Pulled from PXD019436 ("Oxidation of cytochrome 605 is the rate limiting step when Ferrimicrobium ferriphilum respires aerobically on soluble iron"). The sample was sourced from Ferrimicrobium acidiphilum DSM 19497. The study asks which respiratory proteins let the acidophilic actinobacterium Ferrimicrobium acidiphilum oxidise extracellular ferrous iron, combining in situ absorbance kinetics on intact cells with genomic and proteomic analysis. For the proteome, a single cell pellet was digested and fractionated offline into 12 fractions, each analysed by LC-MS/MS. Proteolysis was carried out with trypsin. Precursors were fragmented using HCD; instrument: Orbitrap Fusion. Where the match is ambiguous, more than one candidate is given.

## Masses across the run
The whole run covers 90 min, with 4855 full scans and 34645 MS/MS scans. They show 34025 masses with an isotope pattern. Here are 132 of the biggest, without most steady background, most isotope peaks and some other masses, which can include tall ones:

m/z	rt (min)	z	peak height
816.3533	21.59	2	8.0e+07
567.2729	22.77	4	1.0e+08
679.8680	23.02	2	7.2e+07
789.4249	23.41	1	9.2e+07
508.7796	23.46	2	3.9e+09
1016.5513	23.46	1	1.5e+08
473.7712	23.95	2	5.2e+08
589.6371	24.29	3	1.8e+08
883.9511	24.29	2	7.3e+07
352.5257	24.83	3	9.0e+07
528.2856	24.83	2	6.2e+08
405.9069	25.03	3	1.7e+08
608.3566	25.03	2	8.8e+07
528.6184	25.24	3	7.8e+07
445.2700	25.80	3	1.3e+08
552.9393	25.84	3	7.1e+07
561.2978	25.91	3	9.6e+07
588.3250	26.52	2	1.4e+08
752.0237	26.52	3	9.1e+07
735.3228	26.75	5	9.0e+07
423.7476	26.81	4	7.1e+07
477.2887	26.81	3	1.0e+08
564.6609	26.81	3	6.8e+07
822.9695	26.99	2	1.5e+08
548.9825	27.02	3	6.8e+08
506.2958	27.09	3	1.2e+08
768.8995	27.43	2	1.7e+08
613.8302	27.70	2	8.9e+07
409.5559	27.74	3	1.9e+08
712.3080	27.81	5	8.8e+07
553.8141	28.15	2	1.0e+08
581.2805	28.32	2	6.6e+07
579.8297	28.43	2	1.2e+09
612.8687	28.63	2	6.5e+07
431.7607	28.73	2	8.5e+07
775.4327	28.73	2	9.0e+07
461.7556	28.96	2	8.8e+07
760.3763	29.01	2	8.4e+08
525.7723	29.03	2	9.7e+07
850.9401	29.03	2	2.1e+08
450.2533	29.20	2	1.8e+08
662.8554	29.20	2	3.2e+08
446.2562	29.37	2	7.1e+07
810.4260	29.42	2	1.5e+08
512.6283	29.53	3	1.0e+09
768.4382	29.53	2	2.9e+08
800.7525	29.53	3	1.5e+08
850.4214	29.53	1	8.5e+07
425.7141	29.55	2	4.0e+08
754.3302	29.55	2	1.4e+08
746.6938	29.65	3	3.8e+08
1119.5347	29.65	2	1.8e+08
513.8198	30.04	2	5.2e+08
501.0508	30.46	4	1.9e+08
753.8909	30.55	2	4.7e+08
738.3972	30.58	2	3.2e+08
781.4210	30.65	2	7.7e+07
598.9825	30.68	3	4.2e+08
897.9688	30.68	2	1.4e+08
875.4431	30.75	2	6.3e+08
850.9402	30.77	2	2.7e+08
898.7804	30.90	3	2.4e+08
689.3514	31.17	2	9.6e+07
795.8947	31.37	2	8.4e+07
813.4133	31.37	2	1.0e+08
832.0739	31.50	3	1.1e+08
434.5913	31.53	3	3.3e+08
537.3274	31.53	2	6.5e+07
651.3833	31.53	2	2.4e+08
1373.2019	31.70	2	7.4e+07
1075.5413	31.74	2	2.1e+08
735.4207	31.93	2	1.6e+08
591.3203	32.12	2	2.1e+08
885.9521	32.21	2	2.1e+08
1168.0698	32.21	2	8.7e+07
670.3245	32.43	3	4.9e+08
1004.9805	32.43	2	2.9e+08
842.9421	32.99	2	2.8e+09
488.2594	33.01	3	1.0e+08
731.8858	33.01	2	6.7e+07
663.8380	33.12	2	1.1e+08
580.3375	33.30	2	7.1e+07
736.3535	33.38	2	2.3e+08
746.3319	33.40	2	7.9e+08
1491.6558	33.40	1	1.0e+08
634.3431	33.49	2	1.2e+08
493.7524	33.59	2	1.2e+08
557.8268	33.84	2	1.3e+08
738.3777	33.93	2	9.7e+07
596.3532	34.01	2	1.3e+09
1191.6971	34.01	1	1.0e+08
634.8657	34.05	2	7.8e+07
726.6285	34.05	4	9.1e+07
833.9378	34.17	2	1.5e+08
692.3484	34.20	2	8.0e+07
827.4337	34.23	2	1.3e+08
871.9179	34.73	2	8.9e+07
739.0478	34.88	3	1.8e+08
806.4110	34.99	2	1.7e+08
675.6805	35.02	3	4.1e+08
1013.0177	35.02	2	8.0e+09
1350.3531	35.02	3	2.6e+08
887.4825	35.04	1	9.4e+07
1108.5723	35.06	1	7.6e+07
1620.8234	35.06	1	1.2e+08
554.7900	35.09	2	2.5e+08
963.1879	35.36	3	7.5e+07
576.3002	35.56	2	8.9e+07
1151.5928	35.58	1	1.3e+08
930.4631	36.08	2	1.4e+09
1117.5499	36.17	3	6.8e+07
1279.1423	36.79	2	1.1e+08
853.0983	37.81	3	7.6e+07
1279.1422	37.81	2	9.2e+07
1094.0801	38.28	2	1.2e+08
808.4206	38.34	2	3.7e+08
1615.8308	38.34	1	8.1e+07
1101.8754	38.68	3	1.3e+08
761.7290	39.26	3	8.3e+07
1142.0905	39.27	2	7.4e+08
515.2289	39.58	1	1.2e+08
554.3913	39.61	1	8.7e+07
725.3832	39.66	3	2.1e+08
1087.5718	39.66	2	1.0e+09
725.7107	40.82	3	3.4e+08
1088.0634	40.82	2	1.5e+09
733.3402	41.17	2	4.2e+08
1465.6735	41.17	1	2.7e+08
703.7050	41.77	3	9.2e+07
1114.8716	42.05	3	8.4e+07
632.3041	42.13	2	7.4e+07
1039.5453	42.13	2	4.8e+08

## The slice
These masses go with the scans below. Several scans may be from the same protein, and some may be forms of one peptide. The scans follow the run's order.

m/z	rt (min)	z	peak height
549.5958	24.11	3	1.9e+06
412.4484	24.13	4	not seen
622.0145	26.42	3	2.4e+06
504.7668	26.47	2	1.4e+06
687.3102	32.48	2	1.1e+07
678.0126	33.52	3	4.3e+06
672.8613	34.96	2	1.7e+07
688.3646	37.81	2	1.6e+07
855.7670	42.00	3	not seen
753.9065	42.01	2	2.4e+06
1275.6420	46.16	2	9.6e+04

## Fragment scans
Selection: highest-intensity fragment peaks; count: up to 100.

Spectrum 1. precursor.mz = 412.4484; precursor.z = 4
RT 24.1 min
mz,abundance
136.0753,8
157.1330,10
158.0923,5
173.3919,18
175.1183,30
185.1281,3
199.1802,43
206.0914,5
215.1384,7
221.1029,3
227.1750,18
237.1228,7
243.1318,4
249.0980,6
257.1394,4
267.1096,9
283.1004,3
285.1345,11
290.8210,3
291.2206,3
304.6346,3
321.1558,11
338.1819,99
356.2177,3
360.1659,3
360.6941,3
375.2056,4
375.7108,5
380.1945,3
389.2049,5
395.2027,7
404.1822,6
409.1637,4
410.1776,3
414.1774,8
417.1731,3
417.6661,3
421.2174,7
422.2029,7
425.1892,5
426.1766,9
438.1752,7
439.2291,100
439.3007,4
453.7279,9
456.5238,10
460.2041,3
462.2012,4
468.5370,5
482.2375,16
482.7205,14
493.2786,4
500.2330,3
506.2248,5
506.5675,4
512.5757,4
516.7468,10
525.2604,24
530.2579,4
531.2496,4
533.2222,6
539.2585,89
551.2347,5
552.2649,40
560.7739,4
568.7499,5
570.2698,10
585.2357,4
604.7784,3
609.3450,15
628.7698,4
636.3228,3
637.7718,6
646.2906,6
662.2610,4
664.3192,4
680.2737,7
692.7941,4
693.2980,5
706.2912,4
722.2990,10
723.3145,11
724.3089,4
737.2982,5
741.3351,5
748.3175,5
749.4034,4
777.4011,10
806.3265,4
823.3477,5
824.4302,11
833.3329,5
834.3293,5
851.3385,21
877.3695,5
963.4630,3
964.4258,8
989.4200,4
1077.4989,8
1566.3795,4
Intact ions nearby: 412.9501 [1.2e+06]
Assignment: LLEHFHEGNMTYR
Estimated confidence: almost certain, 99%
Protein: Putative formate dehydrogenase (FEAC_13830, A0A0D8FUU6)
Fragment ions: y3 at 439.2291 | y2 at 338.1819 | b9^2 at 539.2585 | a2 at 199.1802 | y4-H2O at 552.2649 | y1 at 175.1183 | b2 at 227.1750 | b8^2 at 482.2375 | internal HF at 285.1345 | y2-NH3 at 321.1558 | b6 at 777.4011 | y4 at 570.2698 | b7^2 at 453.7279 | internal EH at 267.1096 | internal EHF at 414.1774 | immonium Y at 136.0753 | y3-H2O at 421.2174 | y3-NH3 at 422.2029 | internal LE-CO at 215.1384 | internal HEGN at 438.1752 | y10-NH3^2 at 637.7718 | y10^2 at 646.2906 | internal EH-H2O at 249.0980 | internal EHFH at 551.2347 | y9-H2O^2 at 568.7499 | b6^2 at 389.2049 | y1-NH3 at 158.0923 | y6 at 741.3351 | b4 at 493.2786 | internal HF-CO at 257.1394 | a6 at 749.4034 | y8-H2O at 989.4200 | b9-H2O^2 at 530.2579 | internal LE at 243.1318 | y6-NH3 at 724.3089 | b8 at 963.4630 | b10^2 at 604.7784 | internal LEH at 380.1945 | b3 at 356.2177

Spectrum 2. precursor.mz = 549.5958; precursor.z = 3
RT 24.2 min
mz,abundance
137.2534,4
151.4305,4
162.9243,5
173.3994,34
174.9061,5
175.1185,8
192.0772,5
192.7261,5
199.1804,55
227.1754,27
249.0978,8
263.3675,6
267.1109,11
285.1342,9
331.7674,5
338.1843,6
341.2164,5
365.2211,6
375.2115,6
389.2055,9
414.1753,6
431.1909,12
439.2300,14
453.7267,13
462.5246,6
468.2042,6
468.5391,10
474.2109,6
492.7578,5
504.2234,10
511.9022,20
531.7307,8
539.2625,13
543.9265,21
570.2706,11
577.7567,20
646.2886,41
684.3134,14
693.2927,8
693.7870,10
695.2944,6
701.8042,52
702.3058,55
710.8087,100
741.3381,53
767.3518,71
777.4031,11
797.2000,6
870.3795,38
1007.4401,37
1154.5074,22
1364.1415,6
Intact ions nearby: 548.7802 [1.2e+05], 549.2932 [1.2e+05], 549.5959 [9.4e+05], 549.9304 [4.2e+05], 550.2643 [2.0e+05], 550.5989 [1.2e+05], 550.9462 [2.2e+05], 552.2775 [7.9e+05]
Same neutral mass as scan 1, in a different charge state and at about the same time. Shared peaks include that scan's b7^2, b9^2, y1, y2, y3, y4, y6 and y10^2.
Assignment: LLEHFHEGNMTYR
Estimated confidence: almost certain, 99%
Protein: Putative formate dehydrogenase (FEAC_13830, A0A0D8FUU6)
Fragment ions: y11^2 at 710.8087 | y12^2 at 767.3518 | a2 at 199.1804 | y11-H2O^2 M+1 at 702.3058 | y6 at 741.3381 | y11-H2O^2 at 701.8042 | y10^2 at 646.2886 | y7 at 870.3795 | y8 at 1007.4401 | b2 at 227.1754 | y9 at 1154.5074 | p-NH3^3 at 543.9265 | y9^2 at 577.7567 | y12^3 at 511.9022 | y5 at 684.3134 | y3 at 439.2300 | b7^2 at 453.7267 | b9^2 at 539.2625 | y10^3 at 431.1909 | b6 at 777.4031 | internal EH at 267.1109 | y4 at 570.2706 | y8^2 at 504.2234 | b6^2 at 389.2055 | internal HF at 285.1342 | y1 at 175.1185 | internal EH-H2O at 249.0978 | y2 at 338.1843 | internal EHF at 414.1753 | y11^3 at 474.2109

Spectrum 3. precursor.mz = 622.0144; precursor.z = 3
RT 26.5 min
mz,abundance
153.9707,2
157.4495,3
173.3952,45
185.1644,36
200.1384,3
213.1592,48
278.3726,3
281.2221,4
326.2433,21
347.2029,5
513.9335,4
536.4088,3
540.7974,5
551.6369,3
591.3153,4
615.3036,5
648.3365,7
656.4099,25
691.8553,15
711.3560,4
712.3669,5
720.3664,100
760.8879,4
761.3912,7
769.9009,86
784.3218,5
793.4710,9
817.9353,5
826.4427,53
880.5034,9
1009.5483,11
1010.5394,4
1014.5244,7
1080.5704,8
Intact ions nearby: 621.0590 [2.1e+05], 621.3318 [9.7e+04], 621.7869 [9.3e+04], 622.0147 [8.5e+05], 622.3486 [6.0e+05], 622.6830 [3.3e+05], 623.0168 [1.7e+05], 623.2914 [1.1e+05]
Assignment: VLIVGSNTAESHPVIATR
Estimated confidence: almost certain, 99%
Protein: Putative formate dehydrogenase (FEAC_13830, A0A0D8FUU6)
Fragment ions: y14^2 at 720.3664 | y15^2 at 769.9009 | y16^2 at 826.4427 | b2 at 213.1592 | a2 at 185.1644 | y6 at 656.4099 | b3 at 326.2433 | y13^2 at 691.8553 | y9 at 1009.5483 | y8 at 880.5034 | y7 at 793.4710 | y10 at 1080.5704 | y12^2 at 648.3365 | y15-NH3^2 at 761.3912 | y3 at 347.2029 | y16-NH3^2 at 817.9353 | y10^2 at 540.7974 | y11^2 at 591.3153 | y15-H2O^2 at 760.8879 | y14-H2O^2 at 711.3560

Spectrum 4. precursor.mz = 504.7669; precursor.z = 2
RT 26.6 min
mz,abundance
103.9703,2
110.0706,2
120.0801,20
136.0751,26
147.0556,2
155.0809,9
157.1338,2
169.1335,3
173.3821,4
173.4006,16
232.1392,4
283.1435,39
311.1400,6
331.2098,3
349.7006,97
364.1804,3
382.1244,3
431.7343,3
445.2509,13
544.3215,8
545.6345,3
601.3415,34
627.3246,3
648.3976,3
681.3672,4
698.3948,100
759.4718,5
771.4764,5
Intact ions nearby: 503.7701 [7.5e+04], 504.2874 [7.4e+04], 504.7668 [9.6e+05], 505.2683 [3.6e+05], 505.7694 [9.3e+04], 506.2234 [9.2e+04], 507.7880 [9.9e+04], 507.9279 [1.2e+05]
Assignment: FYPGVNVGR
Estimated confidence: almost certain, 99%
Protein: Large ribosomal subunit protein bL27 (rpmA, A0A0D8FYG4)
Fragment ions: y7 at 698.3948 | y7^2 at 349.7006 | a2 at 283.1435 | y6 at 601.3415 | immonium Y at 136.0751 | immonium F at 120.0801 | y4 at 445.2509 | internal PG at 155.0809 | y5 at 544.3215 | b2 at 311.1400 | y7-NH3 at 681.3672 | y2 at 232.1392 | y3 at 331.2098

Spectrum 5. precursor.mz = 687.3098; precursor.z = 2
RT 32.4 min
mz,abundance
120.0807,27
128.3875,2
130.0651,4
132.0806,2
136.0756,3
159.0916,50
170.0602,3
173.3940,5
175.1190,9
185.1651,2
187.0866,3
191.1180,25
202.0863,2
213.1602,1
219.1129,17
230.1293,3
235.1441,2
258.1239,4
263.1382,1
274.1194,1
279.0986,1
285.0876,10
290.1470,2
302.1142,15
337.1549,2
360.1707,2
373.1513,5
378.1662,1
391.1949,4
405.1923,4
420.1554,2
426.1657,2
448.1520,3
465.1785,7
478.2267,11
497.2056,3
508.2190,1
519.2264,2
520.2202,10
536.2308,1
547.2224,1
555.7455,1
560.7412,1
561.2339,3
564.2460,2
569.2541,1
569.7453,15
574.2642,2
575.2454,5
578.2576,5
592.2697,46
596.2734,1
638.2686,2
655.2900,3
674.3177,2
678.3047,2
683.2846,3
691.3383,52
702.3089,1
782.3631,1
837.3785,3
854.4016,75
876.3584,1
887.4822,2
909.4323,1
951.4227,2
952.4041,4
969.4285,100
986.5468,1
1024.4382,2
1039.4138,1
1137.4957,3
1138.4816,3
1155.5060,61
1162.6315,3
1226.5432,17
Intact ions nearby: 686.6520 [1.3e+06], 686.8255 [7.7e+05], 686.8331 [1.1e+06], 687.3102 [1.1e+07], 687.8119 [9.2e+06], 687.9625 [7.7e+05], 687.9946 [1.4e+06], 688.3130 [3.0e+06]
Assignment: FAWDYVNSTDR
Estimated confidence: almost certain, 99%
Protein: Putative formate dehydrogenase (FEAC_13830, A0A0D8FUU6)
Fragment ions: y8 at 969.4285 | y7 at 854.4016 | y9 at 1155.5060 | y6 at 691.3383 | immonium W at 159.0916 | y5 at 592.2697 | immonium F at 120.0807 | a2 at 191.1180 | y10 at 1226.5432 | b2 at 219.1129 | internal WD at 302.1142 | y9-NH3^2 at 569.7453 | y4 at 478.2267 | b4 at 520.2202 | y1 at 175.1190 | internal WDY at 465.1785 | internal AWD at 373.1513 | y5-NH3 at 575.2454 | y9^2 at 578.2576 | y8-NH3 at 952.4041 | y3 at 391.1949 | internal AW at 258.1239 | b3 at 405.1923 | immonium Y at 136.0756 | y7-NH3 at 837.3785 | a5 at 655.2900 | b5 at 683.2846 | y9-NH3 at 1138.4816 | internal AW-CO at 230.1293 | y9-H2O at 1137.4957 | p-H2O^2 at 678.3047 | y6-NH3 at 674.3177 | y8-H2O at 951.4227 | y2 at 290.1470 | y5-H2O at 574.2642 | internal WDYV at 564.2460 | internal YV-CO at 235.1441 | internal DY at 279.0986 | internal DYV at 378.1662 | internal WD-CO at 274.1194 | internal YV at 263.1382 | y9-H2O^2 at 569.2541

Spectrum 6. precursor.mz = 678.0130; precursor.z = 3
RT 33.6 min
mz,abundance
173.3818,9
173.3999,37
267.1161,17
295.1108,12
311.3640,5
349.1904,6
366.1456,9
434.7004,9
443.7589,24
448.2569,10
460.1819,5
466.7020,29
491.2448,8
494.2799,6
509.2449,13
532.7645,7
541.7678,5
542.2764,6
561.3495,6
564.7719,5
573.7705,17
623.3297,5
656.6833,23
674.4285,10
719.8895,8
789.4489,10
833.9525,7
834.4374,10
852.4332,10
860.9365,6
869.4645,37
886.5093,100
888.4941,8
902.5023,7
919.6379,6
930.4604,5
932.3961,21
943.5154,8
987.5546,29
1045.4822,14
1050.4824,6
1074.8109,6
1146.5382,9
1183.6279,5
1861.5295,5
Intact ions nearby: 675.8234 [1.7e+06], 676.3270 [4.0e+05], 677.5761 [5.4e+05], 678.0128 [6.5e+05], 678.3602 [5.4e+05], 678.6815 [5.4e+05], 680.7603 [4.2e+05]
Assignment: M(ox)FAVEHSNITPDIIVMAK
Estimated confidence: almost certain, 99%
Protein: (S)-3-amino-2-methylpropionate transaminase (davT1, A0A0D8FYL7)
Fragment ions: y8 at 886.5093 | y16^2 at 869.4645 | y9 at 987.5546 | b8^2 at 466.7020 | y8^2 at 443.7589 | p-CH4SO^3 at 656.6833 | b8 at 932.3961 | b10^2 at 573.7705 | a2 at 267.1161 | b9 at 1045.4822 | b2 at 295.1108 | y7 at 789.4489 | y4 at 448.2569 | y6 at 674.4285 | b10 at 1146.5382 | b3 at 366.1456 | y13^2 at 719.8895 | y15^2 at 833.9525 | y9^2 at 494.2799 | y3 at 349.1904 | y5 at 561.3495 | b10-H2O^2 at 564.7719

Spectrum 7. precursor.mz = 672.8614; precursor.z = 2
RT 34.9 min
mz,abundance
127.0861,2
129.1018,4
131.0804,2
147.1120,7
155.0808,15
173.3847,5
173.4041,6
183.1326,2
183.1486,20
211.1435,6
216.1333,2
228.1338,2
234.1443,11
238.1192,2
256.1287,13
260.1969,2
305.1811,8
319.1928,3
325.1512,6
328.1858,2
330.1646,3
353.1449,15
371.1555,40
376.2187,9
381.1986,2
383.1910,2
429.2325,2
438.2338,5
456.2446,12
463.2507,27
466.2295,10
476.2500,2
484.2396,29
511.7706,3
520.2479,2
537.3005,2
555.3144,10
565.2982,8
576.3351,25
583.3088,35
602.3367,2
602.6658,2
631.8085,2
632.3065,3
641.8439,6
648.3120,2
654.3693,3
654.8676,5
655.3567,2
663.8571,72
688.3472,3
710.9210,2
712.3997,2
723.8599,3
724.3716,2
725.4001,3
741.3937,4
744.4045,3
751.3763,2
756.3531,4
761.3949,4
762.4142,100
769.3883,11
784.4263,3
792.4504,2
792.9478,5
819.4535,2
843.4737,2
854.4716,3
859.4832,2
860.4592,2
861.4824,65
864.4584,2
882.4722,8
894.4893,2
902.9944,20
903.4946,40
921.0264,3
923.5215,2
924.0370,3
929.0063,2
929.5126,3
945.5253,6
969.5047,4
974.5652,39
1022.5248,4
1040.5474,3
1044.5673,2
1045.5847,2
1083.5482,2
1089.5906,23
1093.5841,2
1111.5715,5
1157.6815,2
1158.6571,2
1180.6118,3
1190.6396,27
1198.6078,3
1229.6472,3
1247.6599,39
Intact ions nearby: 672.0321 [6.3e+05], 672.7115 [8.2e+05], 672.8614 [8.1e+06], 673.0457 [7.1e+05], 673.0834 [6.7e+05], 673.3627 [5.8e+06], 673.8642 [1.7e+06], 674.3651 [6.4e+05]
Assignment: PGTDLVWLSAASK
Estimated confidence: almost certain, 99%
Protein: Putative formate dehydrogenase (FEAC_13830, A0A0D8FUU6)
Fragment ions: y7 at 762.4142 | p-H2O^2 at 663.8571 | y8 at 861.4824 | b4 at 371.1555 | y9 at 974.5652 | y12 at 1247.6599 | b6 at 583.3088 | b5 at 484.2396 | y5 at 463.2507 | y11 at 1190.6396 | y6 at 576.3351 | y10 at 1089.5906 | b2 at 155.0808 | b4-H2O at 353.1449 | b3 at 256.1287 | a5 at 456.2446 | b7 at 769.3883 | y2 at 234.1443 | a6 at 555.3144 | b5-H2O at 466.2295 | y4 at 376.2187 | b8 at 882.4722 | y3 at 305.1811 | b6-H2O at 565.2982 | y1 at 147.1120 | b11 at 1111.5715 | b10-H2O at 1022.5248 | a7 at 741.3937 | y1-H2O at 129.1018 | b9 at 969.5047 | b10 at 1040.5474 | internal TDL at 330.1646 | b12 at 1198.6078 | y7-H2O at 744.4045 | a8 at 854.4716 | y12-H2O at 1229.6472 | y2-H2O at 216.1333 | b7-H2O at 751.3763 | y8-H2O at 843.4737 | a3 at 228.1338 | a2 at 127.0861 | b3-H2O at 238.1192 | b8-H2O at 864.4584 | internal DLV at 328.1858 | internal TDLV at 429.2325

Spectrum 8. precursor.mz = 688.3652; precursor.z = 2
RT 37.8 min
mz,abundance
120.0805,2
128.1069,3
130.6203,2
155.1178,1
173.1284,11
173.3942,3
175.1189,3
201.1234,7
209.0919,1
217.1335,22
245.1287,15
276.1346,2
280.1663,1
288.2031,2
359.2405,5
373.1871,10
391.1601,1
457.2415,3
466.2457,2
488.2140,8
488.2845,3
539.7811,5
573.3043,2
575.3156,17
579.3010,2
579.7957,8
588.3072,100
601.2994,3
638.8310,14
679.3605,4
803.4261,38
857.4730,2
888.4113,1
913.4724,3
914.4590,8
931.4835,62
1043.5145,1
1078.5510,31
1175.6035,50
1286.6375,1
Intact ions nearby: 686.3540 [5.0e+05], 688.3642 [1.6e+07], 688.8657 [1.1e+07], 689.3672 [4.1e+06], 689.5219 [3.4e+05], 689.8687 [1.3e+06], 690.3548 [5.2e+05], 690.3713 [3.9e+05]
Assignment: VTPFQDLSEALR
Estimated confidence: almost certain, 99%
Protein: Ureidoglycolate lyase (FEAC_00460, A0A0D8FY25)
Fragment ions: y10^2 at 588.3072 | y8 at 931.4835 | y10 at 1175.6035 | y7 at 803.4261 | y9 at 1078.5510 | internal PF-CO at 217.1335 | y5 at 575.3156 | internal PF at 245.1287 | y11^2 at 638.8310 | a2 at 173.1284 | internal PFQ at 373.1871 | y10-NH3^2 at 579.7957 | y8-NH3 at 914.4590 | internal PFQD at 488.2140 | b2 at 201.1234 | y9^2 at 539.7811 | y3 at 359.2405 | p-H2O^2 at 679.3605 | internal PFQDL at 601.2994 | y4 at 488.2845 | y1 at 175.1189 | y8-H2O^2 at 457.2415 | y8-H2O at 913.4724 | b5 at 573.3043 | y10-H2O^2 at 579.3010 | immonium F at 120.0805 | internal FQ at 276.1346 | y2 at 288.2031 | y8^2 at 466.2457 | internal FQD at 391.1601 | b3-H2O at 280.1663

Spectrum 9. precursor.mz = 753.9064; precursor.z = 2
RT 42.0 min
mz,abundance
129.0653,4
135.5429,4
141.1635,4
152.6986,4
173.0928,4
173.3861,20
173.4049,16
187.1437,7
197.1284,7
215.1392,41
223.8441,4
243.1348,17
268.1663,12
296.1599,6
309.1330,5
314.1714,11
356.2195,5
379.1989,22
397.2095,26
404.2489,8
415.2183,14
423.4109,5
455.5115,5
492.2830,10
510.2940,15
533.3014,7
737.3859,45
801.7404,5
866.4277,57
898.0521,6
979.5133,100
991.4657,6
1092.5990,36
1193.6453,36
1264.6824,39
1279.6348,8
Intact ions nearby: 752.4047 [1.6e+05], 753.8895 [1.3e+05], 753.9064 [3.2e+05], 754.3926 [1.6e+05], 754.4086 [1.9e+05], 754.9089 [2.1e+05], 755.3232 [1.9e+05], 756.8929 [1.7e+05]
Assignment: Q(deam)IATILEGFEASVK
Estimated confidence: almost certain, 99%
Protein: (S)-3-amino-2-methylpropionate transaminase (davT1, A0A0D8FYL7)
Fragment ions: y9 at 979.5133 | y8 at 866.4277 | y7 at 737.3859 | a2 at 215.1392 | y12 at 1264.6824 | y10 at 1092.5990 | y11 at 1193.6453 | b4-H2O at 397.2095 | b2 at 243.1348 | b5-H2O at 510.2940 | b4 at 415.2183 | b3 at 314.1714 | y4 at 404.2489 | b3-H2O at 296.1599 | internal ILE at 356.2195 | internal AT at 173.0928

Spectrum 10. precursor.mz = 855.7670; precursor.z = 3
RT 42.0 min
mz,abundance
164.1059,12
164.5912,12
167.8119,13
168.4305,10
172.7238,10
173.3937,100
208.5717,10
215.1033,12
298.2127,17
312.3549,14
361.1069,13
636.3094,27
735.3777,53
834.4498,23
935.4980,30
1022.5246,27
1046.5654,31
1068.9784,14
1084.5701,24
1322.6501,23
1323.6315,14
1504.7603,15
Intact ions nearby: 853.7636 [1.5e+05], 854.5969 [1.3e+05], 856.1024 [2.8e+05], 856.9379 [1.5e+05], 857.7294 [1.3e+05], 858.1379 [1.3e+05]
Assignment: ALLLTGEEM(ox)GLVDANSTVVQDAFR
Estimated confidence: highly likely, 90%
Protein: Putative formate dehydrogenase (FEAC_13830, A0A0D8FUU6)
Fragment ions: y6 at 735.3777 | y8 at 935.4980 | y9 at 1022.5246 | y5 at 636.3094 | y7 at 834.4498 | y12 at 1322.6501 | b3 at 298.2127 | internal VD at 215.1033

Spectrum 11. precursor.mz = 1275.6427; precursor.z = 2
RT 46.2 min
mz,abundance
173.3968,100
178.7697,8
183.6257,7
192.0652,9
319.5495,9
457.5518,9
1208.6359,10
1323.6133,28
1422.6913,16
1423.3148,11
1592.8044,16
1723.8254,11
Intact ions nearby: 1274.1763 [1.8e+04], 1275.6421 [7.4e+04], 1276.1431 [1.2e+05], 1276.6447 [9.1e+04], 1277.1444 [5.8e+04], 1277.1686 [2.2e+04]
Assignment: ALLLTGEEMGLVDANSTVVQ(deam)DAFR
Estimated confidence: less likely, 35%
Other possibilities: ALLLTGEEMGLVDAN(deam)STVVQDAFR - less likely, 20%; something else - about even, 45%
Protein: Putative formate dehydrogenase (FEAC_13830, A0A0D8FUU6), if the peptide is right
Fragment ions (best match): y12 at 1323.6133 | y13 at 1422.6913 | y15 at 1592.8044 | y16 at 1723.8254

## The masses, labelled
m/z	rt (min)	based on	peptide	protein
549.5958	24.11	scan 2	LLEHFHEGNMTYR	Putative formate dehydrogenase (A0A0D8FUU6)
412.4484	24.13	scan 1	LLEHFHEGNMTYR	Putative formate dehydrogenase (A0A0D8FUU6)
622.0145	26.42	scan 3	VLIVGSNTAESHPVIATR	Putative formate dehydrogenase (A0A0D8FUU6)
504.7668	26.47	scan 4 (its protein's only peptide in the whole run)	FYPGVNVGR	rpmA (rests on one peptide)
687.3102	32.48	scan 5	FAWDYVNSTDR	Putative formate dehydrogenase (A0A0D8FUU6)
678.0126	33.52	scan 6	M(ox)FAVEHSNITPDIIVMAK	davT1
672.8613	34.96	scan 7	PGTDLVWLSAASK	Putative formate dehydrogenase (A0A0D8FUU6)
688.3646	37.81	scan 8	VTPFQDLSEALR	Ureidoglycolate lyase (A0A0D8FY25)
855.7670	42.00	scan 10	ALLLTGEEM(ox)GLVDANSTVVQDAFR	Putative formate dehydrogenase (A0A0D8FUU6)
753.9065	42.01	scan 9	Q(deam)IATILEGFEASVK	davT1
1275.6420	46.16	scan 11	ALLLTGEEMGLVDANSTVVQ(deam)DAFR (only a guess)	Putative formate dehydrogenase (A0A0D8FUU6), if the peptide is right

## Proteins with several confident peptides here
- Scans 1, 2, 3, 5, 7 and 10: 5 peptides of Putative formate dehydrogenase (FEAC_13830, A0A0D8FUU6). These scans cover residues 304-314, 420-437, 471-483, 647-670 and 829-841 of its 995 residues. Scan 11 may belong here too.
- Scans 6 and 9: 2 peptides of (S)-3-amino-2-methylpropionate transaminase (davT1, A0A0D8FYL7). These scans cover residues 244-261 and 402-415 of its 418 residues.